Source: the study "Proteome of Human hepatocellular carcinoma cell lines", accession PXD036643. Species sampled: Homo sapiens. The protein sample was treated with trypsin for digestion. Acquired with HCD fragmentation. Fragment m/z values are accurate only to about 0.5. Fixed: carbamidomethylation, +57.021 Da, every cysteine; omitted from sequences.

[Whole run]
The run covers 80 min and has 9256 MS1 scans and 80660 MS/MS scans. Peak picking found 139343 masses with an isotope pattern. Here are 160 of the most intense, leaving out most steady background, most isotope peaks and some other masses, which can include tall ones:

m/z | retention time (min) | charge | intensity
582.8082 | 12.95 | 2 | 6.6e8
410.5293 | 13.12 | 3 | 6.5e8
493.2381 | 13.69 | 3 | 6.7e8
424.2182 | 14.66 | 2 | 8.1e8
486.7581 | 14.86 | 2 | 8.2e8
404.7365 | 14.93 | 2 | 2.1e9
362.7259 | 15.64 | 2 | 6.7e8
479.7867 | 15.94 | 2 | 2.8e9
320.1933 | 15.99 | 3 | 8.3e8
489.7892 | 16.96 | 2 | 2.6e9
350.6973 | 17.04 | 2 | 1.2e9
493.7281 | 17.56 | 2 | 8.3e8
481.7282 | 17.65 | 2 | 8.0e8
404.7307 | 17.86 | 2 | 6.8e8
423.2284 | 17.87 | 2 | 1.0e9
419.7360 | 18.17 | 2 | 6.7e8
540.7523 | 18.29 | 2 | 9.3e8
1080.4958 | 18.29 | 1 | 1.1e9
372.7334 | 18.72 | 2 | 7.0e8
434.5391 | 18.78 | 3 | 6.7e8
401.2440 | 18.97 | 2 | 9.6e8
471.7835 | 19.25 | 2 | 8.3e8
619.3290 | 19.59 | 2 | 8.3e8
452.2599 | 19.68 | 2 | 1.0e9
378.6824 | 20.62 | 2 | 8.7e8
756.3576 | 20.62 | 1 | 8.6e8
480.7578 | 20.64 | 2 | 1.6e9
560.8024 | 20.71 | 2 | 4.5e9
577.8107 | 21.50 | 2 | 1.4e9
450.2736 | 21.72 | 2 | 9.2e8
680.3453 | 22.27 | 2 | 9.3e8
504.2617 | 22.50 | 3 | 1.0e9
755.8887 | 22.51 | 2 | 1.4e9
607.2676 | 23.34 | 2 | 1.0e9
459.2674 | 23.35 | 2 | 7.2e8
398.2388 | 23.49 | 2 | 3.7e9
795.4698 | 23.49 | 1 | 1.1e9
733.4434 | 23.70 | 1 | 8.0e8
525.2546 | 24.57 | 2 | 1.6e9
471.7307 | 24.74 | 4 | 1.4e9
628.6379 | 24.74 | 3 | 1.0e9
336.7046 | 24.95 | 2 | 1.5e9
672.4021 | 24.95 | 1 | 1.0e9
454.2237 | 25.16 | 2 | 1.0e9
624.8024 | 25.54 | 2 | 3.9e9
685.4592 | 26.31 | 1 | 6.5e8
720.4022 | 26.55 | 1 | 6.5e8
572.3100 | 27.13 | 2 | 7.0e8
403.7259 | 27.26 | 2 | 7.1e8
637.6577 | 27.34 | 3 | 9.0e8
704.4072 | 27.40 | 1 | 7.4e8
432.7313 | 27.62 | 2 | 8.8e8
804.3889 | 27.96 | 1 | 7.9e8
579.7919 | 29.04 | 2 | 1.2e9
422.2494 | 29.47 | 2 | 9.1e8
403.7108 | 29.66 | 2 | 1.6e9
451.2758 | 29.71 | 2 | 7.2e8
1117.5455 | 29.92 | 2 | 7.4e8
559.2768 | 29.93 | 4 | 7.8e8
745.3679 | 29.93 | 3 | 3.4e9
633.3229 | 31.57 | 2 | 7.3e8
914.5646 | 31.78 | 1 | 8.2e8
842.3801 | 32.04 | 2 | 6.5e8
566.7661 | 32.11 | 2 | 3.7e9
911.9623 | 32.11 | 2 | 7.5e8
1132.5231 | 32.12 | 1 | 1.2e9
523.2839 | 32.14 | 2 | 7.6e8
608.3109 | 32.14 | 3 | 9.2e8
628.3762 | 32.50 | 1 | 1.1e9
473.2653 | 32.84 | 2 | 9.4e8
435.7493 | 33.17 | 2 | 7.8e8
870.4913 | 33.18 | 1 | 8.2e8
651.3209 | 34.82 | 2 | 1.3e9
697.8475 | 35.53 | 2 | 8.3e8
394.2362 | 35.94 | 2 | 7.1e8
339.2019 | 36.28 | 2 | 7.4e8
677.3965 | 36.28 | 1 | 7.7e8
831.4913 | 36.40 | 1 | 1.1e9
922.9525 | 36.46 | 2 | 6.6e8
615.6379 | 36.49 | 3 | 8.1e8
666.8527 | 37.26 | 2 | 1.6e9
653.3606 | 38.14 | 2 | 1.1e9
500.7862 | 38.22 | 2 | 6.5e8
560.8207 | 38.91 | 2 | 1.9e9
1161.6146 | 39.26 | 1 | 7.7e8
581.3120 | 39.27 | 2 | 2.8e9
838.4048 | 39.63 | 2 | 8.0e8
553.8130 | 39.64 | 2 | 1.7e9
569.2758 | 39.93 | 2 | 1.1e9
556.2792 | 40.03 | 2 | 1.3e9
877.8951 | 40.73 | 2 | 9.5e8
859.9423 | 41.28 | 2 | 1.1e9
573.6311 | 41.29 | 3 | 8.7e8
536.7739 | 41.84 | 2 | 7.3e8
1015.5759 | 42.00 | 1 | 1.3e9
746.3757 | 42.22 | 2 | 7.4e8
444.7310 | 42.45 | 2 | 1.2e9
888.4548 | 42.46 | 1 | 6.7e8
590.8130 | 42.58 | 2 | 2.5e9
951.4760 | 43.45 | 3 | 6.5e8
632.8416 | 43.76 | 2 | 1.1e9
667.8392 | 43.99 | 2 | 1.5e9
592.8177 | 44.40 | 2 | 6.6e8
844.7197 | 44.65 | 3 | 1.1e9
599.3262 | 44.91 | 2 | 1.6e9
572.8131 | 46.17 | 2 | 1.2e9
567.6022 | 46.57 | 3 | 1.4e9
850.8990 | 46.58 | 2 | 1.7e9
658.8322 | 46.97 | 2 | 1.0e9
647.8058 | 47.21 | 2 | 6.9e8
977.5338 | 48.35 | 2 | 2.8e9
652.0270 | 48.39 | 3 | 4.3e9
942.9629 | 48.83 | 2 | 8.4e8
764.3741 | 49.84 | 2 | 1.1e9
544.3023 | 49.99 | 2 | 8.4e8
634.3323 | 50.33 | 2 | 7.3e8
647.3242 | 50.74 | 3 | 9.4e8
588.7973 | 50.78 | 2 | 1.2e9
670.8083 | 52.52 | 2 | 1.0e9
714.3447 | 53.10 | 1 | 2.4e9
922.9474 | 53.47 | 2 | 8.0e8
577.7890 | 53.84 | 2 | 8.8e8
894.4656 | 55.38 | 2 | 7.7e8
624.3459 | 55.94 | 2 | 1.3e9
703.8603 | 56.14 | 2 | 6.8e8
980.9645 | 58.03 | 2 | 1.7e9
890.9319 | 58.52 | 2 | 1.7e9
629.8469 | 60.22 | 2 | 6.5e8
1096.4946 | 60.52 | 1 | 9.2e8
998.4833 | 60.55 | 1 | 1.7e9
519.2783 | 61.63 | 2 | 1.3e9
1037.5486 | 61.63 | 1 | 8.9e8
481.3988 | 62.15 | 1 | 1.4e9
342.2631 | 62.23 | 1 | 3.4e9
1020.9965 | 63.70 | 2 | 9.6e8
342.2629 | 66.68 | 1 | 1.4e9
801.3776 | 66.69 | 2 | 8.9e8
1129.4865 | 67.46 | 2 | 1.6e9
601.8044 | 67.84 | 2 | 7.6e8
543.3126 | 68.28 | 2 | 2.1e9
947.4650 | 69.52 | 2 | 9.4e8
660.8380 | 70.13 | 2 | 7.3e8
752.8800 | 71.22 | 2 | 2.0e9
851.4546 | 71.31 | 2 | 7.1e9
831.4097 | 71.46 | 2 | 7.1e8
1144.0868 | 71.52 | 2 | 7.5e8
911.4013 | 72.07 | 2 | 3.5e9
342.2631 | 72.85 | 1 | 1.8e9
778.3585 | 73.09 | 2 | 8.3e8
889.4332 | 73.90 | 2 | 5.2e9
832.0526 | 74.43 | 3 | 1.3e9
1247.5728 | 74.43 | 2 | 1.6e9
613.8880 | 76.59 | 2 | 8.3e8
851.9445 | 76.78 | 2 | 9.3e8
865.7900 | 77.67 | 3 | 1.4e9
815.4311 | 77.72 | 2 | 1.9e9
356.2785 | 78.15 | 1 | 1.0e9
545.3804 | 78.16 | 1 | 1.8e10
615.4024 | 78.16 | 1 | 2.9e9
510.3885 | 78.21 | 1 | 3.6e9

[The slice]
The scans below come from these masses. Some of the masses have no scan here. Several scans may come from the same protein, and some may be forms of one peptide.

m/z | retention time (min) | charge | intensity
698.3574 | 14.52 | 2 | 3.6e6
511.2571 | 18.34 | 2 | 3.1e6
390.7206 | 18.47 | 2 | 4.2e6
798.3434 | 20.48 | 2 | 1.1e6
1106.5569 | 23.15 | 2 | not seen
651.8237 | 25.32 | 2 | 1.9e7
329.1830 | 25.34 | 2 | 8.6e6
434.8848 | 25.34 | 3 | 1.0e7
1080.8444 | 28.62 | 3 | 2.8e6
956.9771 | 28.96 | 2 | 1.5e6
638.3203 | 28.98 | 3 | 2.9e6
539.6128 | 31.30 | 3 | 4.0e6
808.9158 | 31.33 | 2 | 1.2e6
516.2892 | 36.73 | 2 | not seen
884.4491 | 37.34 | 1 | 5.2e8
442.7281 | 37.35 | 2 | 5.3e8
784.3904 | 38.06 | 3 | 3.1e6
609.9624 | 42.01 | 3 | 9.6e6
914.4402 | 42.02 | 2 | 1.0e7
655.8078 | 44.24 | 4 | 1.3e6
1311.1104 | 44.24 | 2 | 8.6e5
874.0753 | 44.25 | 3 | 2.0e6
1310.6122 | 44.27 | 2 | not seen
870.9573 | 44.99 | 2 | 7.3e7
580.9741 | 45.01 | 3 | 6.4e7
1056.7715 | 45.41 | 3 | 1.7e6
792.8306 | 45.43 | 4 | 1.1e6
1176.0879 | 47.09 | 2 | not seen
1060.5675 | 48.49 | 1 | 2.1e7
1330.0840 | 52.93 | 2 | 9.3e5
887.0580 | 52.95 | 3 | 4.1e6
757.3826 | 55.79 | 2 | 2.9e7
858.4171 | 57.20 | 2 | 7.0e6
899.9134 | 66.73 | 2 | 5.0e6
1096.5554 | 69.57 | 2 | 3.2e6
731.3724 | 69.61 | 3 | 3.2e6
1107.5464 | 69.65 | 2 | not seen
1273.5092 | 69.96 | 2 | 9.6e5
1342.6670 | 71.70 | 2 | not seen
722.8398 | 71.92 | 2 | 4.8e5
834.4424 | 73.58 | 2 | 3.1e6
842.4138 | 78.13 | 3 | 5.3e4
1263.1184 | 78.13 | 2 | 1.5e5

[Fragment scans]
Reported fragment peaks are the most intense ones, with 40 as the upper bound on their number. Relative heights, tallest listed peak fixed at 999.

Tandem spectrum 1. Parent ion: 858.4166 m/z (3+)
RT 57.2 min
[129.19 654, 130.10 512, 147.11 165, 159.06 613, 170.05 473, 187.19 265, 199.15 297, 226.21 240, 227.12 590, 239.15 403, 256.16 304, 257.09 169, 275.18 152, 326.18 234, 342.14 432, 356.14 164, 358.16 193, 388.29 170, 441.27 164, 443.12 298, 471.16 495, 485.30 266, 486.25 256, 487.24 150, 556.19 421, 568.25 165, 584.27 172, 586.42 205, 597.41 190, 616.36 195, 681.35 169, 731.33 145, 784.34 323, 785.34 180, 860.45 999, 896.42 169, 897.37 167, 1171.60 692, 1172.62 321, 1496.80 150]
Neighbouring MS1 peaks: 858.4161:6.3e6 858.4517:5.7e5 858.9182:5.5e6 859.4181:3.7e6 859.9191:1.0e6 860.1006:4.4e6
Peak assignments:
y1 147.11
y6 584.27
y8 784.34
y12²⁺ 597.41
b4 616.36
b5 731.33
y1-H2O 129.19
b2-NH3 or y3-NH3 326.18
imm W 159.06
y8 iso1 785.34
Interpretation: WRWSDWFTSQLPQAEASPGPVK [low]

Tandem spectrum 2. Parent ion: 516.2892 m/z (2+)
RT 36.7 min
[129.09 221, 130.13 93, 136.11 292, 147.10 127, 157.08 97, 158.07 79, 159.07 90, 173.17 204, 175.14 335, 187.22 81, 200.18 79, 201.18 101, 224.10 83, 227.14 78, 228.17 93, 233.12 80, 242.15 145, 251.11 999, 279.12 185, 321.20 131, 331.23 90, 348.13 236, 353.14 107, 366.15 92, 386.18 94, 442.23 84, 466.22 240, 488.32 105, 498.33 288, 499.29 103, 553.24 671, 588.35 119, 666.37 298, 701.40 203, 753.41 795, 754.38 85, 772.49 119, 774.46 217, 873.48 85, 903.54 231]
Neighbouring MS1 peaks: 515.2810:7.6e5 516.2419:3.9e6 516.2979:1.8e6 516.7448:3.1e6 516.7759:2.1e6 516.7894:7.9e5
Peak assignments:
y1 147.10
y3 331.23
y7 774.46
y8 903.54
b3 386.18
b6 701.40
b7 772.49
y1-H2O 129.09
y2-H2O 242.15
Interpretation: KEQVSEAIK [fairly high]
From: Microtubule-actin cross-linking factor 1, isoforms 1/2/3/4/5 (MACF1, Q9UPN3)

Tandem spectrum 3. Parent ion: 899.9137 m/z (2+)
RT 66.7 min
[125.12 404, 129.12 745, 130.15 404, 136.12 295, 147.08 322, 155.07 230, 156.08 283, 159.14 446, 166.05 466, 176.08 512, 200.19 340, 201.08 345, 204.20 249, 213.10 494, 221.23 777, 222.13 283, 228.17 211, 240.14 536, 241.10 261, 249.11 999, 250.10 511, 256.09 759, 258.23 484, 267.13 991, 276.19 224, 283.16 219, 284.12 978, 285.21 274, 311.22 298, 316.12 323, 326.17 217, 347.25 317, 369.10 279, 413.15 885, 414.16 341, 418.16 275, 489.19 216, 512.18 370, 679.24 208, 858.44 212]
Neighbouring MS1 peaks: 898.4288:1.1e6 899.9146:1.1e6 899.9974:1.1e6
Peak assignments:
y1 147.08
y2 284.12
y4 512.18
y7 858.44
b2 258.23
y1-H2O 129.12
b2-H2O 240.14
Interpretation: EKDLAQQQMQSDLDK and a sodium ion in place of a proton (+21.982 Da), position not fixed by the fragments [low]
From: Rootletin (CROCC, Q5TZA2), if the peptide is right

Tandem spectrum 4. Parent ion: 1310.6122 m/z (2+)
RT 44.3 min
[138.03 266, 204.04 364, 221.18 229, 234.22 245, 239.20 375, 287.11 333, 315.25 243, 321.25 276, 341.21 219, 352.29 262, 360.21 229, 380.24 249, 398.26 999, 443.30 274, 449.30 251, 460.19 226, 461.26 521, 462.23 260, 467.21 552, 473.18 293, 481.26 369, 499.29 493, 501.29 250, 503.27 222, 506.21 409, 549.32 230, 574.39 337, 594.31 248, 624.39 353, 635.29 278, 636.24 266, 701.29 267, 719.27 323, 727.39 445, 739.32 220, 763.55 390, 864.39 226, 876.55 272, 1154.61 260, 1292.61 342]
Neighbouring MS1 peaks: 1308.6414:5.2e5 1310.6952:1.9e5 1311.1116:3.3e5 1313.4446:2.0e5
Peak assignments:
y2 234.22
y3 321.25
y5 506.21
y6 635.29
y8 763.55
y9 864.39
b3 398.26
b4 499.29
b6 727.39
b3-H2O 380.24
b4-H2O 481.26
b5-H2O 594.31
Interpretation: FLHTLDWQEEKEAETGAENASSK [fairly high]
From: Cyclin-G-associated kinase (GAK, O14976)

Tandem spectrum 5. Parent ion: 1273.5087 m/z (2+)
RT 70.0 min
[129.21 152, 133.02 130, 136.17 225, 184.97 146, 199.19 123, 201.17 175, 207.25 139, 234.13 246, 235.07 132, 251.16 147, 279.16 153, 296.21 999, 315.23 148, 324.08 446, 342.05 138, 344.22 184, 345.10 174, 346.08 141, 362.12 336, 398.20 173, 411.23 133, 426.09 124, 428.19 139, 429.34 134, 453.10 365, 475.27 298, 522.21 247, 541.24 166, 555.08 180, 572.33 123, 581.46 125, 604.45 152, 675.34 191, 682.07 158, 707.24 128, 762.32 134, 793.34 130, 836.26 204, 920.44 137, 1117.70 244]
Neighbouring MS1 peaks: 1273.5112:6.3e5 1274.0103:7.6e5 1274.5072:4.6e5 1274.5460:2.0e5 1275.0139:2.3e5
Peak assignments:
y2 234.13
y3 362.12
y4 475.27
y5 604.45
y6 675.34
y8 920.44
y14²⁺ 793.34
b2 324.08
b3 453.10
y3-H2O 344.22
b4-H2O 522.21
a1 133.02
a2 296.21
imm Y 136.17
Interpretation: CYESFMSGADSFDEMNAELQSK [fairly high]
From: Kinetochore protein NDC80 homolog (NDC80, O14777)

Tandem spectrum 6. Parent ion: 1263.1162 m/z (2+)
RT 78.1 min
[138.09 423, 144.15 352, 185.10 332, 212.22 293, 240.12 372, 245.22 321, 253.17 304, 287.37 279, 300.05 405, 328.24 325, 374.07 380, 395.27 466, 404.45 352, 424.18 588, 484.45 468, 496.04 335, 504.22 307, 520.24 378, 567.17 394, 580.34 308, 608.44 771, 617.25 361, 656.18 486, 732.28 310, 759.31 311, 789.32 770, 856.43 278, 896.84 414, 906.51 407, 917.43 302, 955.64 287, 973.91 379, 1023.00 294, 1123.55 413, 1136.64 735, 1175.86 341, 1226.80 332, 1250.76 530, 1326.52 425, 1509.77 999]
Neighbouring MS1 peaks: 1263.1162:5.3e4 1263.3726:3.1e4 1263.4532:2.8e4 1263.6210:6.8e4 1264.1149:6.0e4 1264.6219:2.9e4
Peak assignments:
y4 504.22
y5 617.25
y6 732.28
y7 789.32
y10 1136.64
y13 1509.77
b8 917.43
y9-H2O 955.64
Interpretation: VTDEEQTNVPYIYAIGDILEDK [fairly high]
From: Thioredoxin reductase 1, cytoplasmic (TXNRD1, Q16881)

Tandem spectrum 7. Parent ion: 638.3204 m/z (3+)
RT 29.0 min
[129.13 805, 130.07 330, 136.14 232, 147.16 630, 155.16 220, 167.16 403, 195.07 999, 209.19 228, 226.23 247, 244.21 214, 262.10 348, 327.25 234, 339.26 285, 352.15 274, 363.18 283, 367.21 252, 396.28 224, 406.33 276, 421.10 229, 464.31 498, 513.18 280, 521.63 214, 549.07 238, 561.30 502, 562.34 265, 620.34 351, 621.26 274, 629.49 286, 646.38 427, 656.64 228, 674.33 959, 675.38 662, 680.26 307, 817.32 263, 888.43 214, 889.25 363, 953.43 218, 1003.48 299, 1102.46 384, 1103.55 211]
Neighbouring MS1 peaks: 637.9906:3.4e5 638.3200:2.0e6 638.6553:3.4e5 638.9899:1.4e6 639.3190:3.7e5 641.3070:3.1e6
Peak assignments:
y1 147.16
y2 262.10
y3 363.18
y4 464.31
y6 680.26
y7 817.32
y8 888.43
y9 1003.48
y10 1102.46
y11²⁺ 620.34
b2 195.07
b6 561.30
b7 674.33
b8²⁺ 406.33
b10²⁺ 513.18
b11²⁺ 549.07
y1-H2O 129.13
y2-H2O 244.21
a2 167.16
a7 646.38
y10 iso1 1103.55
Interpretation: HGPVGLLHVDAHTDTTDK [high]
From: Guanidino acid hydrolase, mitochondrial (AGMAT, Q9BSE5)

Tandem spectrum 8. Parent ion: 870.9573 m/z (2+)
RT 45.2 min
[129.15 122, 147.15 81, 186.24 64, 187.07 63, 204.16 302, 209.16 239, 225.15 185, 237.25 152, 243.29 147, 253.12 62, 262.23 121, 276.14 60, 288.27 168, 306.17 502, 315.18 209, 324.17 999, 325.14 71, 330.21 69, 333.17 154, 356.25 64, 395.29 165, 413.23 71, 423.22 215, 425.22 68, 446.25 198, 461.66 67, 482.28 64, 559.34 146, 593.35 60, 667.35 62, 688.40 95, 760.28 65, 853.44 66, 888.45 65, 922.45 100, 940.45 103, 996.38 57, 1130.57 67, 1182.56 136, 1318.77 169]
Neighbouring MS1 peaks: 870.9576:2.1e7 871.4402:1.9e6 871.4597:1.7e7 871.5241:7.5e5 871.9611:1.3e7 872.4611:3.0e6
Peak assignments:
y1 147.15
y2 204.16
y3 333.17
y4 446.25
y5 559.34
y6 688.40
y8 888.45
y12 1130.57
y14 1318.77
b3 324.17
b4 423.22
b10 853.44
b11 940.45
b13 1182.56
y1-H2O 129.15
y2-H2O 186.24
y3-H2O 315.18
b3-H2O 306.17
b6-H2O 593.35
b11-H2O 922.45
a4 395.29
a5 482.28
Interpretation: VSHVSTGGGASLELLEGK [high]
From: Phosphoglycerate kinase 1 (PGK1, P00558) (or a close relative)

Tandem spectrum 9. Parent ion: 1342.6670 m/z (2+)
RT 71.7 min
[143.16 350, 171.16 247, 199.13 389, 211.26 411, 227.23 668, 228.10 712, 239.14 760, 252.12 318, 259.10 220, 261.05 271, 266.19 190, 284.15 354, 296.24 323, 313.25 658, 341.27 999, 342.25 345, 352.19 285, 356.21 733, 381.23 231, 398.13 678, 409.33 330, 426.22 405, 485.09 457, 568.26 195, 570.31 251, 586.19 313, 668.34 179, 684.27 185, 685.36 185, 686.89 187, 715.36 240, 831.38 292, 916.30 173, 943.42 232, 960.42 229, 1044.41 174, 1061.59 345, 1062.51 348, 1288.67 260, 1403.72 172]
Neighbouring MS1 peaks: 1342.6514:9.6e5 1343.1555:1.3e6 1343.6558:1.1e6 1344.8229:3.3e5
Peak assignments:
y2 261.05
y3 398.13
y5 570.31
y6 684.27
y7 831.38
y8 960.42
y9 1061.59
y11 1288.67
y12 1403.72
b2 171.16
b3 284.15
b4 341.27
y3-NH3 381.23
y8-NH3 943.42
y9-NH3 1044.41
b3-H2O 266.19
a2 143.16
a4 313.25
a5 426.22
Interpretation: GLLGLPEEETELDNLTEFNTAHNK [fairly high]
From: Nuclear inhibitor of protein phosphatase 1 (PPP1R8, Q12972)

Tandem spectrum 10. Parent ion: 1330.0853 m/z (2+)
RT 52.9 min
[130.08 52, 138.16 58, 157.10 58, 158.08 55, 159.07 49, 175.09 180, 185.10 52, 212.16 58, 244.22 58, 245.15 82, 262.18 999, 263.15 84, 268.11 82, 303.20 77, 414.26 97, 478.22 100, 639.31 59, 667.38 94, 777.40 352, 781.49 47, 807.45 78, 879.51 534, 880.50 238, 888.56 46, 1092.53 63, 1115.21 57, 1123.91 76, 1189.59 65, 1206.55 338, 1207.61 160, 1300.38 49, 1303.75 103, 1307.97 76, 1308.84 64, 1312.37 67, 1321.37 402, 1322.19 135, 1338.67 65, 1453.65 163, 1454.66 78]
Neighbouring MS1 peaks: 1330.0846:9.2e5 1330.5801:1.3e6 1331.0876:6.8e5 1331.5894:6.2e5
Peak assignments:
y1 175.09
y2 262.18
y4 478.22
y7 777.40
y9 1092.53
y10 1206.55
b2 185.10
b4 414.26
b6 667.38
b8 879.51
b12 1338.67
b13 1453.65
y2-H2O 244.22
y2-NH3 245.15
y8-H2O 888.56
y10-NH3 1189.59
b3-H2O 268.11
a6 639.31
prec-H2O²⁺ 1321.37
b8 iso1 880.50
y10 iso1 1207.61
b13 iso1 1454.66
Interpretation: PSTQPRPDSWGEDNWEGLETDSR [high]
From: N-terminal kinase-like protein (SCYL1, Q96KG9)

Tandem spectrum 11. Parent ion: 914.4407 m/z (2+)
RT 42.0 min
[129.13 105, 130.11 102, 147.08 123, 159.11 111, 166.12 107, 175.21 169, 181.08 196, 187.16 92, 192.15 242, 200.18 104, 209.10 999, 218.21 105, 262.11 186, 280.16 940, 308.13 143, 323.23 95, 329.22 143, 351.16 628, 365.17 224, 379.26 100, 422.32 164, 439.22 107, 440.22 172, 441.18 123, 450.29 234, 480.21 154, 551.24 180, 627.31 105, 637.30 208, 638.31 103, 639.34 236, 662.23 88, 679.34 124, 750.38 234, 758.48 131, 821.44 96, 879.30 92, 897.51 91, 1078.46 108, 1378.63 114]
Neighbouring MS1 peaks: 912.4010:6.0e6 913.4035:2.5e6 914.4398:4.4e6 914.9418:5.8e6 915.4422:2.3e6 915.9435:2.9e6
Peak assignments:
y1 147.08
y2 218.21
y3 365.17
y4 480.21
y5 551.24
y6 679.34
y8²⁺ 440.22
y12 1378.63
b2 209.10
b3 280.16
b4 351.16
b5 450.29
b8 821.44
b12²⁺ 639.34
y1-H2O 129.13
y2-H2O 200.18
y6-NH3 662.23
b3-H2O 262.11
a2 181.08
a4 323.23
a5 422.32
y7 or b7 750.38
y8 or y16²⁺ 879.30
y10 or b10 1078.46
imm W 159.11
Interpretation: AHAAVWNAQEAQADFAK [high]
From: AH receptor-interacting protein (AIP, O00170)

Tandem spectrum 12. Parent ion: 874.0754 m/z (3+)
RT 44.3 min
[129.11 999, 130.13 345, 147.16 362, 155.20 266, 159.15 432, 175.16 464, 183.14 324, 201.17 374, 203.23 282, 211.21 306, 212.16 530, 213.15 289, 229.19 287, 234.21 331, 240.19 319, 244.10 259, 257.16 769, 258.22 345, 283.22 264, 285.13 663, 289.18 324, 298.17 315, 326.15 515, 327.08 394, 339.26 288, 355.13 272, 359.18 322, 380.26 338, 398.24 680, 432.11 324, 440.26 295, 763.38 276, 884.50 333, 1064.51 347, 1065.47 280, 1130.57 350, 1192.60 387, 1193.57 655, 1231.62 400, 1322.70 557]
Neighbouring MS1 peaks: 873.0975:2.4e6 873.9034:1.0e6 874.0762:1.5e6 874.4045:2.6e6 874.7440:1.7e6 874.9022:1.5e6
The same neutral mass as scan 4, at another charge and at about the same time. Shared peaks include that scan's b3, y2 and y8.
Peak assignments:
y1 147.16
y2 234.21
y8 763.38
y11 1064.51
y12 1193.57
b3 398.24
y1-H2O 129.11
b3-H2O 380.26
b6-H2O²⁺ 355.13
imm W 159.15
y11 iso1 1065.47
Interpretation: FLHTLDWQEEKEAETGAENASSK [fairly high]
From: Cyclin-G-associated kinase (GAK, O14976)

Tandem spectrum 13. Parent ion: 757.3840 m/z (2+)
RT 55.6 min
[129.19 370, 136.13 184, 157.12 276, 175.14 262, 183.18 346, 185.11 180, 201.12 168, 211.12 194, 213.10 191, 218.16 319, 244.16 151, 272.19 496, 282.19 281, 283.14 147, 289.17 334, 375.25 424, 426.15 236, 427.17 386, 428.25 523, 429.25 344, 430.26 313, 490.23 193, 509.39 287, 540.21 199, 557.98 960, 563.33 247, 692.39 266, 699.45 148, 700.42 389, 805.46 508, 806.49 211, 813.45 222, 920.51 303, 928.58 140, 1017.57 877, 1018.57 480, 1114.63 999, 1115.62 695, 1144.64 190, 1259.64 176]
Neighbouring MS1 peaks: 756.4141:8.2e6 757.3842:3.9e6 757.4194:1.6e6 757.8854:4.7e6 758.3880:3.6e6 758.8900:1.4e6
Peak assignments:
y1 175.14
y4 563.33
y5 692.39
y6 805.46
y7 920.51
y8 1017.57
y8²⁺ 509.39
y9 1114.63
y9²⁺ 557.98
b2 157.12
b3 272.19
a2 129.19
a3 244.16
y6 iso1 806.49
y8 iso1 1018.57
y9 iso1 1115.62
Interpretation: VGDQPPDIEFQIR [high]
From: Dynamin-1 (DNM1, Q05193)

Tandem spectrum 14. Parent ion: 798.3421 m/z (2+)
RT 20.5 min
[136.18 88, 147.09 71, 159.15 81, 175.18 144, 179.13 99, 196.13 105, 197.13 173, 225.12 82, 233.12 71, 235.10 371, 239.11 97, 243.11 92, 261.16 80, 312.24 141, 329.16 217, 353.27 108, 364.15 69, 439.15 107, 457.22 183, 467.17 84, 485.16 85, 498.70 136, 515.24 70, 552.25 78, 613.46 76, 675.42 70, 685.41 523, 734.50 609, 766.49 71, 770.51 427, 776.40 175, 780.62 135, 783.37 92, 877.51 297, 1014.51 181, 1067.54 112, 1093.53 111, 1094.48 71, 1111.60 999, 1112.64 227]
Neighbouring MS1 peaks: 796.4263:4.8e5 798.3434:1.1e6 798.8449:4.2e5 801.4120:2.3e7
Peak assignments:
y1 175.18
y3 329.16
y4 515.24
y5 675.42
y6 776.40
y7 877.51
y8 1014.51
y9 1111.60
b2 261.16
b4 485.16
y3-NH3 312.24
y9-H2O 1093.53
b2-H2O 243.11
b4-H2O 467.17
a2 233.12
a4 457.22
imm W 159.15
y9 iso1 1112.64
Interpretation: MESHPHTTCWPGR [high]
From: Citron Rho-interacting kinase (CIT, O14578)

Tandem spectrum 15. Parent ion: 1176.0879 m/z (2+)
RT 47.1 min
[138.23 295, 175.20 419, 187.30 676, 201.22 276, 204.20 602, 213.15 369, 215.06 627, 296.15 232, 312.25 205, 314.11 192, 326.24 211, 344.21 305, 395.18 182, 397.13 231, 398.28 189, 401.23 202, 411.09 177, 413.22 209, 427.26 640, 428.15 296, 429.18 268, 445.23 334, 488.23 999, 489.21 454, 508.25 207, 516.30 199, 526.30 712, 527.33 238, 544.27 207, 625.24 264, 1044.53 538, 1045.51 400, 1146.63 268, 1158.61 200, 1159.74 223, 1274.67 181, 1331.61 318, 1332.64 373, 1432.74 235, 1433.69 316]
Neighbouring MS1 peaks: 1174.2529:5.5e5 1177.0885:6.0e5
Peak assignments:
y1 175.20
y4 488.23
y9 1044.53
y11 1274.67
y12 1331.61
y13 1432.74
b2 215.06
b3 344.21
b4 445.23
b5 544.27
b3-H2O 326.24
b4-H2O 427.26
b5-H2O 526.30
b6-H2O 625.24
a2 187.30
a5 516.30
b5-H2O iso1 527.33
y9 iso1 1045.51
Interpretation: TIETVVLYTGETPSEQDQGKR [high]
From: Large ribosomal subunit protein bL32m (MRPL32, Q9BYC8)

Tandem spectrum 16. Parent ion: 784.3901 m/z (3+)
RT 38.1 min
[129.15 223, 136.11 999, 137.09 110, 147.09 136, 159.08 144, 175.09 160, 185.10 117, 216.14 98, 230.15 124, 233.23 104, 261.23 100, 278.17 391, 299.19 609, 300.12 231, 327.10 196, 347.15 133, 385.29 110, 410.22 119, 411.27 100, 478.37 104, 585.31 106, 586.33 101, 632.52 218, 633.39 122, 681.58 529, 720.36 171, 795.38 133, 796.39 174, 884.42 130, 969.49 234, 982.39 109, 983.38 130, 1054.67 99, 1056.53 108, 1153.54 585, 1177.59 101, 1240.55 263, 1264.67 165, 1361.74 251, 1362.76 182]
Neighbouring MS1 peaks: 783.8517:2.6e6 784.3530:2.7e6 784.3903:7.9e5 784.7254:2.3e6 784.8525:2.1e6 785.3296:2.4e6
Peak assignments:
y1 175.09
y7 884.42
y8 983.38
y9 1054.67
y11 1264.67
y12 1361.74
y12²⁺ 681.58
b2 278.17
b4 or y13³⁺ 478.37
imm Y 136.11
y12 iso1 1362.76
Interpretation: YNLSQPSEAPPLAVHDEAEKR [high]
From: MHC class II regulatory factor RFX1 (RFX1, P22670)

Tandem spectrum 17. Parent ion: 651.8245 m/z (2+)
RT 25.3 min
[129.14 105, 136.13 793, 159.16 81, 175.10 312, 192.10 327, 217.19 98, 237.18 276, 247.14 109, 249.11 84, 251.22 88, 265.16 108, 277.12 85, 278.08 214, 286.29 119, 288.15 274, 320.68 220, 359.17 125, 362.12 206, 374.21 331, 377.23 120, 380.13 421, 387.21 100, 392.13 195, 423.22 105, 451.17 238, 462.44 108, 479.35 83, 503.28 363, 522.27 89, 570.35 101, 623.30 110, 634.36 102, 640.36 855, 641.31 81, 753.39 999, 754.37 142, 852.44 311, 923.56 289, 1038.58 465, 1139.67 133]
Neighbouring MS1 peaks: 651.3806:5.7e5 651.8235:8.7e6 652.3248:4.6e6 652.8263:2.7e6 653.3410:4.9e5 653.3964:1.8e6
Peak assignments:
y1 175.10
y3 374.21
y4 503.28
y5 640.36
y5²⁺ 320.68
y6 753.39
y6²⁺ 377.23
y7 852.44
y8 923.56
y8²⁺ 462.44
y9 1038.58
y10 1139.67
y10²⁺ 570.35
b2 265.16
b3 380.13
b4 451.17
y5-NH3 623.30
b2-H2O 247.14
b3-H2O 362.12
a2 237.18
a4 423.22
a5 522.27
y5 iso1 641.31
y6 iso1 754.37
Interpretation: YTDAVLHEAQR [high]
From: Cytochrome P450 2S1 (CYP2S1, Q96SQ9)

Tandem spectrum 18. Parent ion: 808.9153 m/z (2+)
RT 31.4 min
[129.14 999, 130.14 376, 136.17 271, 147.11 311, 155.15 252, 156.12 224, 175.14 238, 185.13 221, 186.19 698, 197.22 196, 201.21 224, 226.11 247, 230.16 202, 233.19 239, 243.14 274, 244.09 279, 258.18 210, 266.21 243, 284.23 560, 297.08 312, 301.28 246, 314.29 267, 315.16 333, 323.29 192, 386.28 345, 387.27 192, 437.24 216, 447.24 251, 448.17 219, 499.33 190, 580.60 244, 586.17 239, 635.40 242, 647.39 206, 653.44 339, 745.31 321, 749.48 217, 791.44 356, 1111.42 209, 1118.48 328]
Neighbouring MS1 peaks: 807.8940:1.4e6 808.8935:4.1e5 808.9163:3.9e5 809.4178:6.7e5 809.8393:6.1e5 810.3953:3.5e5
Peak assignments:
y1 147.11
y2 284.23
y3 447.24
y5 647.39
y9 1118.48
b2 186.19
b3 315.16
b4 386.28
b5 499.33
y1-H2O 129.14
y2-H2O 266.21
b3-H2O 297.08
imm Y 136.17
Interpretation: GKEAIETQLAEYHK [high]
From: Kinetochore protein NDC80 homolog (NDC80, O14777)

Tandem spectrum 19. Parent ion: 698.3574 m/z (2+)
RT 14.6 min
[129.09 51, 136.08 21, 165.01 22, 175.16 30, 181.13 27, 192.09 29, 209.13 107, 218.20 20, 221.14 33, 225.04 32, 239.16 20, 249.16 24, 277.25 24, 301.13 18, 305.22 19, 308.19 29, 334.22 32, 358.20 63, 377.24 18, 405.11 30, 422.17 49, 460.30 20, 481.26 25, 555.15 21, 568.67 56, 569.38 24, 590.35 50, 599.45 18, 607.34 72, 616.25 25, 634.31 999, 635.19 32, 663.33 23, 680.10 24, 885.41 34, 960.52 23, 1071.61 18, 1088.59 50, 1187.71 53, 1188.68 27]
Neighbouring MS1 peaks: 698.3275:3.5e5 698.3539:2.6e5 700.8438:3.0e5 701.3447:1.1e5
Peak assignments:
y1 175.16
y8 1088.59
b2 308.19
b3 405.11
y2-NH3 305.22
y3-H2O 460.30
y8-NH3 1071.61
b5-H2O 616.25
a3 377.24
b5 or y4 634.31
Interpretation: CFPQTQRRFR [fairly high]
From: Adenylate cyclase type 9 (ADCY9, O60503)

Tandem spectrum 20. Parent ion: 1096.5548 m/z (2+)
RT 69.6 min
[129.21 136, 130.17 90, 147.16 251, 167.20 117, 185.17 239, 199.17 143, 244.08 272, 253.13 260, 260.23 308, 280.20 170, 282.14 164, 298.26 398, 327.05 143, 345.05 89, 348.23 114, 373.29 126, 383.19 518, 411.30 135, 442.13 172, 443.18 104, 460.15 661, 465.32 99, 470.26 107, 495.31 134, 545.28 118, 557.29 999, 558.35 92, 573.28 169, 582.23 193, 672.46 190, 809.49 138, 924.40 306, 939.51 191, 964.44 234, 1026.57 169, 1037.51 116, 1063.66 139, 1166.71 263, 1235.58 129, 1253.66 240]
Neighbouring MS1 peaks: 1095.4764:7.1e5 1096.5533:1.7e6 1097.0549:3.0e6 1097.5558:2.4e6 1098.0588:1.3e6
Peak assignments:
y1 147.16
y2 260.23
y3 373.29
y5 557.29
y9 939.51
y10 1026.57
b3 345.05
b4 460.15
b5 573.28
b7 809.49
b8 924.40
b9 1037.51
b10 1166.71
b11 1253.66
y1-H2O 129.21
b2-H2O 199.17
b3-H2O 327.05
b4-H2O 442.13
b11-H2O 1235.58
a5 545.28
y6 or b6 672.46
y5 iso1 558.35
Interpretation: DTQDIVHDLESPGIDPSIIK [fairly high]; DTQDIVHDLESPGIDSPIIK [very low]
From: Microtubule-actin cross-linking factor 1, isoforms 1/2/3/4/5 (MACF1, Q9UPN3)

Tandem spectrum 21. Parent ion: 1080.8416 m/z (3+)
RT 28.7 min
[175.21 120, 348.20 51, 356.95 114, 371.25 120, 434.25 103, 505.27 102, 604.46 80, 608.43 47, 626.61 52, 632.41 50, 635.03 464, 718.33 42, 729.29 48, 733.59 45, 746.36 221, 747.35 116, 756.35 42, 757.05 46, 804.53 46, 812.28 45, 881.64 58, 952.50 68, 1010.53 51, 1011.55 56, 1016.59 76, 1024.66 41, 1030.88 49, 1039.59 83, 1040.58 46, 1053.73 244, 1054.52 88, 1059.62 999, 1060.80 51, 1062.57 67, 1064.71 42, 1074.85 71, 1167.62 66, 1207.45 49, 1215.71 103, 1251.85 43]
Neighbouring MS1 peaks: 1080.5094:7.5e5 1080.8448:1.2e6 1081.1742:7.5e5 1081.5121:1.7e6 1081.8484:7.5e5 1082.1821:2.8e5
Peak assignments:
y1 175.21
y3 371.25
y6²⁺ 356.95
y12²⁺ 635.03
y15²⁺ 756.35
b5 632.41
b6 746.36
b9 1039.59
b10 1167.62
y9-NH3 952.50
b6-NH3 729.29
a9 1011.55
b6 iso1 747.35
b9 iso1 1040.58
Interpretation: RPQYSNPPVQGEVM[Oxidation]EGADNQGAGEQGRPVR with an M+1 precursor [medium]; RPQYSNPPVQGEVM[Oxidation]EGADN[Deamidated]QGAGEQGRPVR [very low]
From: Y-box-binding protein 1 (YBX1, P67809), if the peptide is right

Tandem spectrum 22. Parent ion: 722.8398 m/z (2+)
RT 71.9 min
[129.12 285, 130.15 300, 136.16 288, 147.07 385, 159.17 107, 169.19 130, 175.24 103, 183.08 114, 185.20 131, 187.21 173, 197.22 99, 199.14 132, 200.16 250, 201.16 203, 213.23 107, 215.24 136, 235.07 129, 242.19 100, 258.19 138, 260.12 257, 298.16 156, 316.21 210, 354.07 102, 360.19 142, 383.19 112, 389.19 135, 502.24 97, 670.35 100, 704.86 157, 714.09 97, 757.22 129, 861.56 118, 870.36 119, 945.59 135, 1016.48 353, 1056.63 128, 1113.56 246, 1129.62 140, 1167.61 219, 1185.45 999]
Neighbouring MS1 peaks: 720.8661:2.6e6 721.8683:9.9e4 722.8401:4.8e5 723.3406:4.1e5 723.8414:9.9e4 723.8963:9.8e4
Peak assignments:
y1 147.07
y2 260.12
y5 670.35
y7 945.59
y8 1016.48
y9 1129.62
b2 187.21
b3 316.21
b10 1185.45
y1-H2O 129.12
y1-NH3 130.15
y2-H2O 242.19
b2-H2O 169.19
b3-H2O 298.16
b8-H2O 870.36
b10-H2O 1167.61
a2 159.17
prec-H2O²⁺ 714.09
Interpretation: EGEIAQFLCDIK with a sodium ion in place of a proton (+21.982 Da) (unlocalised) [fairly high]
From: AH receptor-interacting protein (AIP, O00170)

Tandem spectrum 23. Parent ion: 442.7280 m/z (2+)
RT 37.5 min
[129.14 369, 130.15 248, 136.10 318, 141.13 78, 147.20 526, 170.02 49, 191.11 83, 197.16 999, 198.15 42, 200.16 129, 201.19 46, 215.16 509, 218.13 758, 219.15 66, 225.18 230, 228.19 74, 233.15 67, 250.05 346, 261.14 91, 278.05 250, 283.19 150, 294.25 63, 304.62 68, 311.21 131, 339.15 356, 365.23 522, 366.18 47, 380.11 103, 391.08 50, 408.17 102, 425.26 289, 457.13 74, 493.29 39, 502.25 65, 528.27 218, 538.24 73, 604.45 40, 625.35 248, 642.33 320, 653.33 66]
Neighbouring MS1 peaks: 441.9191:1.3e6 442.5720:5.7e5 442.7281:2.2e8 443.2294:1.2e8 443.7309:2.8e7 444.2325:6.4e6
Peak assignments:
y1 147.20
y2 218.13
y3 365.23
y4 528.27
y5 642.33
y1-H2O 129.14
y2-H2O 200.16
y5-NH3 625.35
b2-H2O 225.18
b3-H2O 339.15
b4-H2O 502.25
a2 215.16
imm Y 136.10
y3 iso1 366.18
Interpretation: ELNYFAK [fairly high]
From: Phosphoglycerate kinase 1 (PGK1, P00558)

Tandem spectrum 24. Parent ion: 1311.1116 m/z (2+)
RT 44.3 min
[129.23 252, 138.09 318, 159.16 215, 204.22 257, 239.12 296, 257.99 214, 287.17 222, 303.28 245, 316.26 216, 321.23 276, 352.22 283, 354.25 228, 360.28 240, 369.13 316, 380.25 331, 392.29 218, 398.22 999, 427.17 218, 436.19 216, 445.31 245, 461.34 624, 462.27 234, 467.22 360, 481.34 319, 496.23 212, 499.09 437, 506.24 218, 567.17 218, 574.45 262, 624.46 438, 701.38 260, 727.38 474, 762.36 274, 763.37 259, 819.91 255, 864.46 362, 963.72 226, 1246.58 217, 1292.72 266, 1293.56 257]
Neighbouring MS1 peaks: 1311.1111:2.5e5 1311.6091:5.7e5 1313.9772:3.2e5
Peak assignments:
y3 321.23
y4 392.29
y5 506.24
y8 763.37
y9 864.46
b3 398.22
b4 499.09
b6 727.38
b3-H2O 380.25
b4-H2O 481.34
imm W 159.16
Interpretation: FLHTLDWQEEKEAETGAENASSK with an M+1 precursor [fairly high]
From: Cyclin-G-associated kinase (GAK, O14976)

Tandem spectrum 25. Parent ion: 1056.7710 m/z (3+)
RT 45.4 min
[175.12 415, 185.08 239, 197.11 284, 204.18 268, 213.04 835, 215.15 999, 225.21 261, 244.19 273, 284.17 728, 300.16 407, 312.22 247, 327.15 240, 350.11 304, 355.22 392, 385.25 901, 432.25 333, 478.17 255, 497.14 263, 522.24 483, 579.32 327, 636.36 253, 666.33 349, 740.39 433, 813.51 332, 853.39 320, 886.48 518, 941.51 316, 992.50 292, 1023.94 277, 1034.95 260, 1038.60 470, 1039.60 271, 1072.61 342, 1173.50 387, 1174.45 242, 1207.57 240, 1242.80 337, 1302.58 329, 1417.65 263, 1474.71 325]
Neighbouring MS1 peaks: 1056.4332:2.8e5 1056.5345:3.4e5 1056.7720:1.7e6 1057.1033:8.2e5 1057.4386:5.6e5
Peak assignments:
y1 175.12
y3 385.25
y4 522.24
y5 636.36
y7 886.48
y8 1072.61
y9 1173.50
y10 1302.58
y11 1417.65
y12 1474.71
y20²⁺ 1242.80
b2-H2O 225.21
b3-H2O 312.22
b7-H2O 666.33
a2 215.15
y9 iso1 1174.45
Interpretation: ELSPDAAAYCCSACHGDETWSYNHPIR with an M+1 precursor [fairly high]
From: NAD kinase (NADK, O95544)

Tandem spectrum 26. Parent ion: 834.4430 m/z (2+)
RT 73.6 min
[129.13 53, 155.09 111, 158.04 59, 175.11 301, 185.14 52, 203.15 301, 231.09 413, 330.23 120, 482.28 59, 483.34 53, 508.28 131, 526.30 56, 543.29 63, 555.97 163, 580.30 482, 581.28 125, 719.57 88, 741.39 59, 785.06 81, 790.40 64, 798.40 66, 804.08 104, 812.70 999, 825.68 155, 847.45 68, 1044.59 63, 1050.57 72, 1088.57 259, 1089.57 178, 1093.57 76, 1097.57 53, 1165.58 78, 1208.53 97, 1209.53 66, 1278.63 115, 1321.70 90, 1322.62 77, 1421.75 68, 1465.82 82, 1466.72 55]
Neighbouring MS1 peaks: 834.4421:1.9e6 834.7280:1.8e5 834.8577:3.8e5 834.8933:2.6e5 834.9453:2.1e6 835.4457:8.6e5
Peak assignments:
y1 175.11
y5 543.29
y7 741.39
y10 1088.57
y13²⁺ 719.57
y14²⁺ 785.06
b2 231.09
b3 330.23
b5 580.30
y1-NH3 158.04
y5-NH3 526.30
y11-NH3 1208.53
y12-NH3 1321.70
a2 203.15
a7 798.40
a10 1097.57
a14 1465.82
prec-H2O²⁺ 825.68
b5 iso1 581.28
y10 iso1 1089.57
y11-NH3 iso1 1209.53
y12-NH3 iso1 1322.62
Interpretation: VMVLDFVTPTPLGTR with a sodium ion in place of a proton (+21.982 Da) (unlocalised) [fairly high]
From: Thioredoxin reductase 1, cytoplasmic (TXNRD1, Q16881)

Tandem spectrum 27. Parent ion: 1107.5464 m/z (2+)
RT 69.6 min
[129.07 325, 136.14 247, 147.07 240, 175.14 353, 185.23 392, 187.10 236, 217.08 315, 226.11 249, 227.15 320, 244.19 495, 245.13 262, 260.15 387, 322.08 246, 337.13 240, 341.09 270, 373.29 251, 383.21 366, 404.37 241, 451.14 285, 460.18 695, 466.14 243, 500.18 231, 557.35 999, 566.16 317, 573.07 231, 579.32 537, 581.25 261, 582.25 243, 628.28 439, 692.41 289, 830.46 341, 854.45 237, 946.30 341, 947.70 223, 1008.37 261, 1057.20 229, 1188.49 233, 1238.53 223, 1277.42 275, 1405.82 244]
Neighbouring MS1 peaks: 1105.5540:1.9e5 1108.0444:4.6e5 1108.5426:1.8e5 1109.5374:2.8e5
Peak assignments:
y1 147.07
y2 260.15
y3 373.29
y5 557.35
y13 1405.82
b2 217.08
b4 460.18
b5 573.07
b10 1188.49
y1-H2O 129.07
Interpretation: DTQDIVHDLESPGIDPSIIK with a sodium ion in place of a proton (+21.982 Da) (unlocalised) [low]
From: Microtubule-actin cross-linking factor 1, isoforms 1/2/3/4/5 (MACF1, Q9UPN3), if the peptide is right

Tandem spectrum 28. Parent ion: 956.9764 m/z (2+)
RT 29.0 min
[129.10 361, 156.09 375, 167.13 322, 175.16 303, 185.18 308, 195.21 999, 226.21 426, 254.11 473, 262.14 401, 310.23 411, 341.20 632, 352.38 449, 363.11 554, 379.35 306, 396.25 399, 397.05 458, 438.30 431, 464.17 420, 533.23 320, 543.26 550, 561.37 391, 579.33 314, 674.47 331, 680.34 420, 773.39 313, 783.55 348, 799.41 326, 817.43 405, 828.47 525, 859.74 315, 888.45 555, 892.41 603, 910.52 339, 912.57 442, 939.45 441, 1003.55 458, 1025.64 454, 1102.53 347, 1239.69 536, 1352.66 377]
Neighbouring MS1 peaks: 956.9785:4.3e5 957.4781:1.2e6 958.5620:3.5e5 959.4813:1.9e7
Same neutral mass as scan 7, in a different charge state and at about the same time. The peaks in common include that scan's y2, y3, y4, y6, y7, y8, y9 and y10.
Peak assignments:
y2 262.14
y3 363.11
y4 464.17
y5 579.33
y6 680.34
y7 817.43
y8 888.45
y9 1003.55
y10 1102.53
y11 1239.69
y12 1352.66
b2 195.21
b6 561.37
b7 674.47
b9 910.52
b10 1025.64
y1-H2O 129.10
a2 167.13
a8 783.55
Interpretation: HGPVGLLHVDAHTDTTDK [high]
From: Guanidino acid hydrolase, mitochondrial (AGMAT, Q9BSE5)

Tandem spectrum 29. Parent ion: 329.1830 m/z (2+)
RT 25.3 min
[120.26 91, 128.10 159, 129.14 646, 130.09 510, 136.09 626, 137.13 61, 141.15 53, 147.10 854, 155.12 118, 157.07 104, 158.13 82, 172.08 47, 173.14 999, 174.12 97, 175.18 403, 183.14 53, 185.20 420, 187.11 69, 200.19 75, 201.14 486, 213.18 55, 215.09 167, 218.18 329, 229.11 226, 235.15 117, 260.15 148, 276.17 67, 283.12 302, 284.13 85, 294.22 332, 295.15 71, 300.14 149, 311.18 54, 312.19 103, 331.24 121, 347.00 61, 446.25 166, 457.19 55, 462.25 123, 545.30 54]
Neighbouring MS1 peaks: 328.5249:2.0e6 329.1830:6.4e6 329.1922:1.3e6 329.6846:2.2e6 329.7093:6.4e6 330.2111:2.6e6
Peak assignments: nothing assigned
Interpretation: none found

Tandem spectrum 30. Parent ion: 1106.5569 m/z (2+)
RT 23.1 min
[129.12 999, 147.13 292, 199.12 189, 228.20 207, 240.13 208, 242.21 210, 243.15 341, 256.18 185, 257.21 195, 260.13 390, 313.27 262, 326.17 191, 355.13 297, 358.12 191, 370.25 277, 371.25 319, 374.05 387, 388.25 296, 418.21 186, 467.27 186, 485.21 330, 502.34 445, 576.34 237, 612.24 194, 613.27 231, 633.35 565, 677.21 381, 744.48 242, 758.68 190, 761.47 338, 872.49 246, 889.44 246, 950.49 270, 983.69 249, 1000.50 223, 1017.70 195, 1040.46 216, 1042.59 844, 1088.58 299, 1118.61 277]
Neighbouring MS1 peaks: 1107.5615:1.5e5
Peak assignments:
y1 147.13
y2 260.13
y3 388.25
y4 502.34
y5 633.35
y6 761.47
y7 889.44
y8 1017.70
y9 1118.61
b2 228.20
y1-H2O 129.12
y2-H2O 242.21
y2-NH3 243.15
y3-H2O 370.25
y3-NH3 371.25
y6-NH3 744.48
y7-NH3 872.49
y8-NH3 1000.50
Interpretation: VKPTGGPGGGGTQTQQQMNQLK [fairly high]
From: Probable ATP-dependent RNA helicase DDX6 (DDX6, P26196)

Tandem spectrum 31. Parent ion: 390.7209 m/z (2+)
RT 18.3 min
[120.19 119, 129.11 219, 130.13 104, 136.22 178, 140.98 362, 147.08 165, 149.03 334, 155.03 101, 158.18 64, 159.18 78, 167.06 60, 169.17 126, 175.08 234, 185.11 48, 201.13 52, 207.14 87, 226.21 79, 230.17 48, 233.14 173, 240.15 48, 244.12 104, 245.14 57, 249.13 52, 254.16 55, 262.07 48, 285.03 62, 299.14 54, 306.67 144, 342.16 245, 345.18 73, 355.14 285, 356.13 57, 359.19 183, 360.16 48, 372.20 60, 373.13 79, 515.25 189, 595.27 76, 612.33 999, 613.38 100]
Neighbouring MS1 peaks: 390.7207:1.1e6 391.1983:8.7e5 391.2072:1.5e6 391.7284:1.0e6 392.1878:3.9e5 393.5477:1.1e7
Peak assignments:
y1 175.08
y2 262.07
y3 359.19
y5 515.25
y6 612.33
y6²⁺ 306.67
y7²⁺ 355.14
b2 169.17
y2-H2O 244.12
y3-NH3 342.16
y6-NH3 595.27
a2 140.98
y3 iso1 360.16
y6 iso1 613.38
Interpretation: APPGVPSR [high]
From: Dynamin-1 (DNM1, Q05193)

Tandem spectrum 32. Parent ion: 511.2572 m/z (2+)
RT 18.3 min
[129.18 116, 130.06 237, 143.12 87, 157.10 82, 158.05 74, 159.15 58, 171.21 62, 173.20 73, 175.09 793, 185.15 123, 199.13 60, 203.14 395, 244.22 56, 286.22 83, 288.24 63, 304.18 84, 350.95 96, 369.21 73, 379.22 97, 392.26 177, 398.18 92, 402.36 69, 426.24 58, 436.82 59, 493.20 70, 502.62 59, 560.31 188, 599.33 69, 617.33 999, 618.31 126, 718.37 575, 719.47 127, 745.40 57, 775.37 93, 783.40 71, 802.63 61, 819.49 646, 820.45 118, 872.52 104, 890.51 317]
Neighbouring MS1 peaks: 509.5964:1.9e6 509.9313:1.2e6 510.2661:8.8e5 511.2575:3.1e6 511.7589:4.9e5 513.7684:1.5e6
Peak assignments:
y2 288.24
y3 402.36
y5 560.31
y6 617.33
y7 718.37
y8 819.49
y9 890.51
b2 203.14
b3 304.18
y1-H2O 157.10
y6-H2O 599.33
y7-H2O²⁺ 350.95
y9-H2O 872.52
y9-H2O²⁺ 436.82
b2-H2O 185.15
b3-H2O 286.22
y1 or a2 175.09
y6 iso1 618.31
y7 iso1 719.47
y8 iso1 820.45
Interpretation: MATTGGTNLR [high]
From: Probable ATP-dependent RNA helicase DDX6 (DDX6, P26196)

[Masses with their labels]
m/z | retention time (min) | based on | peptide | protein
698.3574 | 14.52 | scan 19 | CFPQTQRRFR | ADCY9
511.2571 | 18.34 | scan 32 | MATTGGTNLR | DDX6
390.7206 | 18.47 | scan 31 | APPGVPSR | DNM1
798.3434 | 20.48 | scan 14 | MESHPHTTCWPGR | CIT
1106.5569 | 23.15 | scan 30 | VKPTGGPGGGGTQTQQQMNQLK | DDX6
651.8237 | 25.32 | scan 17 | YTDAVLHEAQR | CYP2S1
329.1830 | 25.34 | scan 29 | unassigned | -
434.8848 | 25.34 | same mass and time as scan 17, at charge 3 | YTDAVLHEAQR | CYP2S1
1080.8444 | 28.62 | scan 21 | RPQYSNPPVQGEVM[Oxidation]EGADNQGAGEQGRPVR with an M+1 precursor (uncertain) | YBX1, if the peptide is right
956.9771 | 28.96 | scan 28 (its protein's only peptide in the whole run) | HGPVGLLHVDAHTDTTDK | AGMAT (rests on one peptide)
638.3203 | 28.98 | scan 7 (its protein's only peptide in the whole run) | HGPVGLLHVDAHTDTTDK | AGMAT (rests on one peptide)
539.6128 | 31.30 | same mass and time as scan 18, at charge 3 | GKEAIETQLAEYHK | NDC80
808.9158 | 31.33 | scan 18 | GKEAIETQLAEYHK | NDC80
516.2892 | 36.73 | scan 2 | KEQVSEAIK | MACF1
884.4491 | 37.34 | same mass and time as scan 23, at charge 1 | ELNYFAK | PGK1
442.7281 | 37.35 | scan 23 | ELNYFAK | PGK1
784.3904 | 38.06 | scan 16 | YNLSQPSEAPPLAVHDEAEKR | RFX1
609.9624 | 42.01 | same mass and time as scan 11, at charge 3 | AHAAVWNAQEAQADFAK | AIP
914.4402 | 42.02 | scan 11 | AHAAVWNAQEAQADFAK | AIP
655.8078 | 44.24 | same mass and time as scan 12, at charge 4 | FLHTLDWQEEKEAETGAENASSK | GAK
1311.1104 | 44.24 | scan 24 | FLHTLDWQEEKEAETGAENASSK with an M+1 precursor | GAK
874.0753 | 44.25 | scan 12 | FLHTLDWQEEKEAETGAENASSK | GAK
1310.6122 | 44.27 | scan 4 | FLHTLDWQEEKEAETGAENASSK | GAK
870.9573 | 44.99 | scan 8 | VSHVSTGGGASLELLEGK | PGK1 (or a close relative)
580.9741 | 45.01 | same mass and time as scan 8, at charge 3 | VSHVSTGGGASLELLEGK | PGK1 (or a close relative)
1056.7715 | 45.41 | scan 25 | ELSPDAAAYCCSACHGDETWSYNHPIR with an M+1 precursor | NADK
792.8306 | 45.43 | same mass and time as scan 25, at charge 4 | ELSPDAAAYCCSACHGDETWSYNHPIR with an M+1 precursor | NADK
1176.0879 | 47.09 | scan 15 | TIETVVLYTGETPSEQDQGKR | MRPL32
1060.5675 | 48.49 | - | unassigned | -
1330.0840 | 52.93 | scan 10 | PSTQPRPDSWGEDNWEGLETDSR | SCYL1
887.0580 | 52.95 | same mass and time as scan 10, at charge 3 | PSTQPRPDSWGEDNWEGLETDSR | SCYL1
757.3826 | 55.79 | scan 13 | VGDQPPDIEFQIR | DNM1
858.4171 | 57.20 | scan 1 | WRWSDWFTSQLPQAEASPGPVK (only a guess) | -
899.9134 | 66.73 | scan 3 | EKDLAQQQMQSDLDK with a sodium ion in place of a proton (+21.982 Da); the site is not settled (only a guess) | CROCC, if the peptide is right
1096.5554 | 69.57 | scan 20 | DTQDIVHDLESPGIDPSIIK | MACF1
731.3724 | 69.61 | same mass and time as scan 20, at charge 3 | DTQDIVHDLESPGIDPSIIK | MACF1
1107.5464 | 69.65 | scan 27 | DTQDIVHDLESPGIDPSIIK plus a sodium ion in place of a proton (+21.982 Da), site not determined (only a guess) | MACF1, if the peptide is right
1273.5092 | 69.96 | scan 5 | CYESFMSGADSFDEMNAELQSK | NDC80
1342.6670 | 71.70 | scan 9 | GLLGLPEEETELDNLTEFNTAHNK | PPP1R8
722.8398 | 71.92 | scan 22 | EGEIAQFLCDIK + a sodium ion in place of a proton (+21.982 Da) (site open) | AIP
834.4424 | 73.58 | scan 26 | VMVLDFVTPTPLGTR with a sodium ion in place of a proton (+21.982 Da); the site is not settled | TXNRD1
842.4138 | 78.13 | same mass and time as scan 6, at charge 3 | VTDEEQTNVPYIYAIGDILEDK | TXNRD1
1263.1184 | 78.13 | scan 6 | VTDEEQTNVPYIYAIGDILEDK | TXNRD1

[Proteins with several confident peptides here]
- Scans 2 and 20: 2 peptides of Microtubule-actin cross-linking factor 1, isoforms 1/2/3/4/5 (MACF1, Q9UPN3). These scans cover residues 1478-1486 and 6022-6041 of its 7388 residues. Scan 27 may belong here too.
- Scans 5 and 18: 2 peptides of Kinetochore protein NDC80 homolog (NDC80, O14777). These scans cover residues 232-253 and 404-417 of its 642 residues.
- Scans 6 and 26: 2 peptides of Thioredoxin reductase 1, cytoplasmic (TXNRD1, Q16881). These scans cover residues 188-202 and 468-489 of its 649 residues.
- Scans 8 and 23: 2 peptides of Phosphoglycerate kinase 1 (PGK1, P00558). These scans cover residues 193-199 and 389-406 of its 417 residues. 1 of the peptides could also come from a close relative.
- Scans 11 and 22: 2 peptides of AH receptor-interacting protein (AIP, O00170). These scans cover residues 82-93 and 274-290 of its 330 residues.
- Scans 13 and 31: 2 peptides of Dynamin-1 (DNM1, Q05193). These scans cover residues 145-157 and 839-846 of its 864 residues.
- Scans 30 and 32: 2 peptides of Probable ATP-dependent RNA helicase DDX6 (DDX6, P26196). These scans cover residues 25-46 and 197-206 of its 483 residues.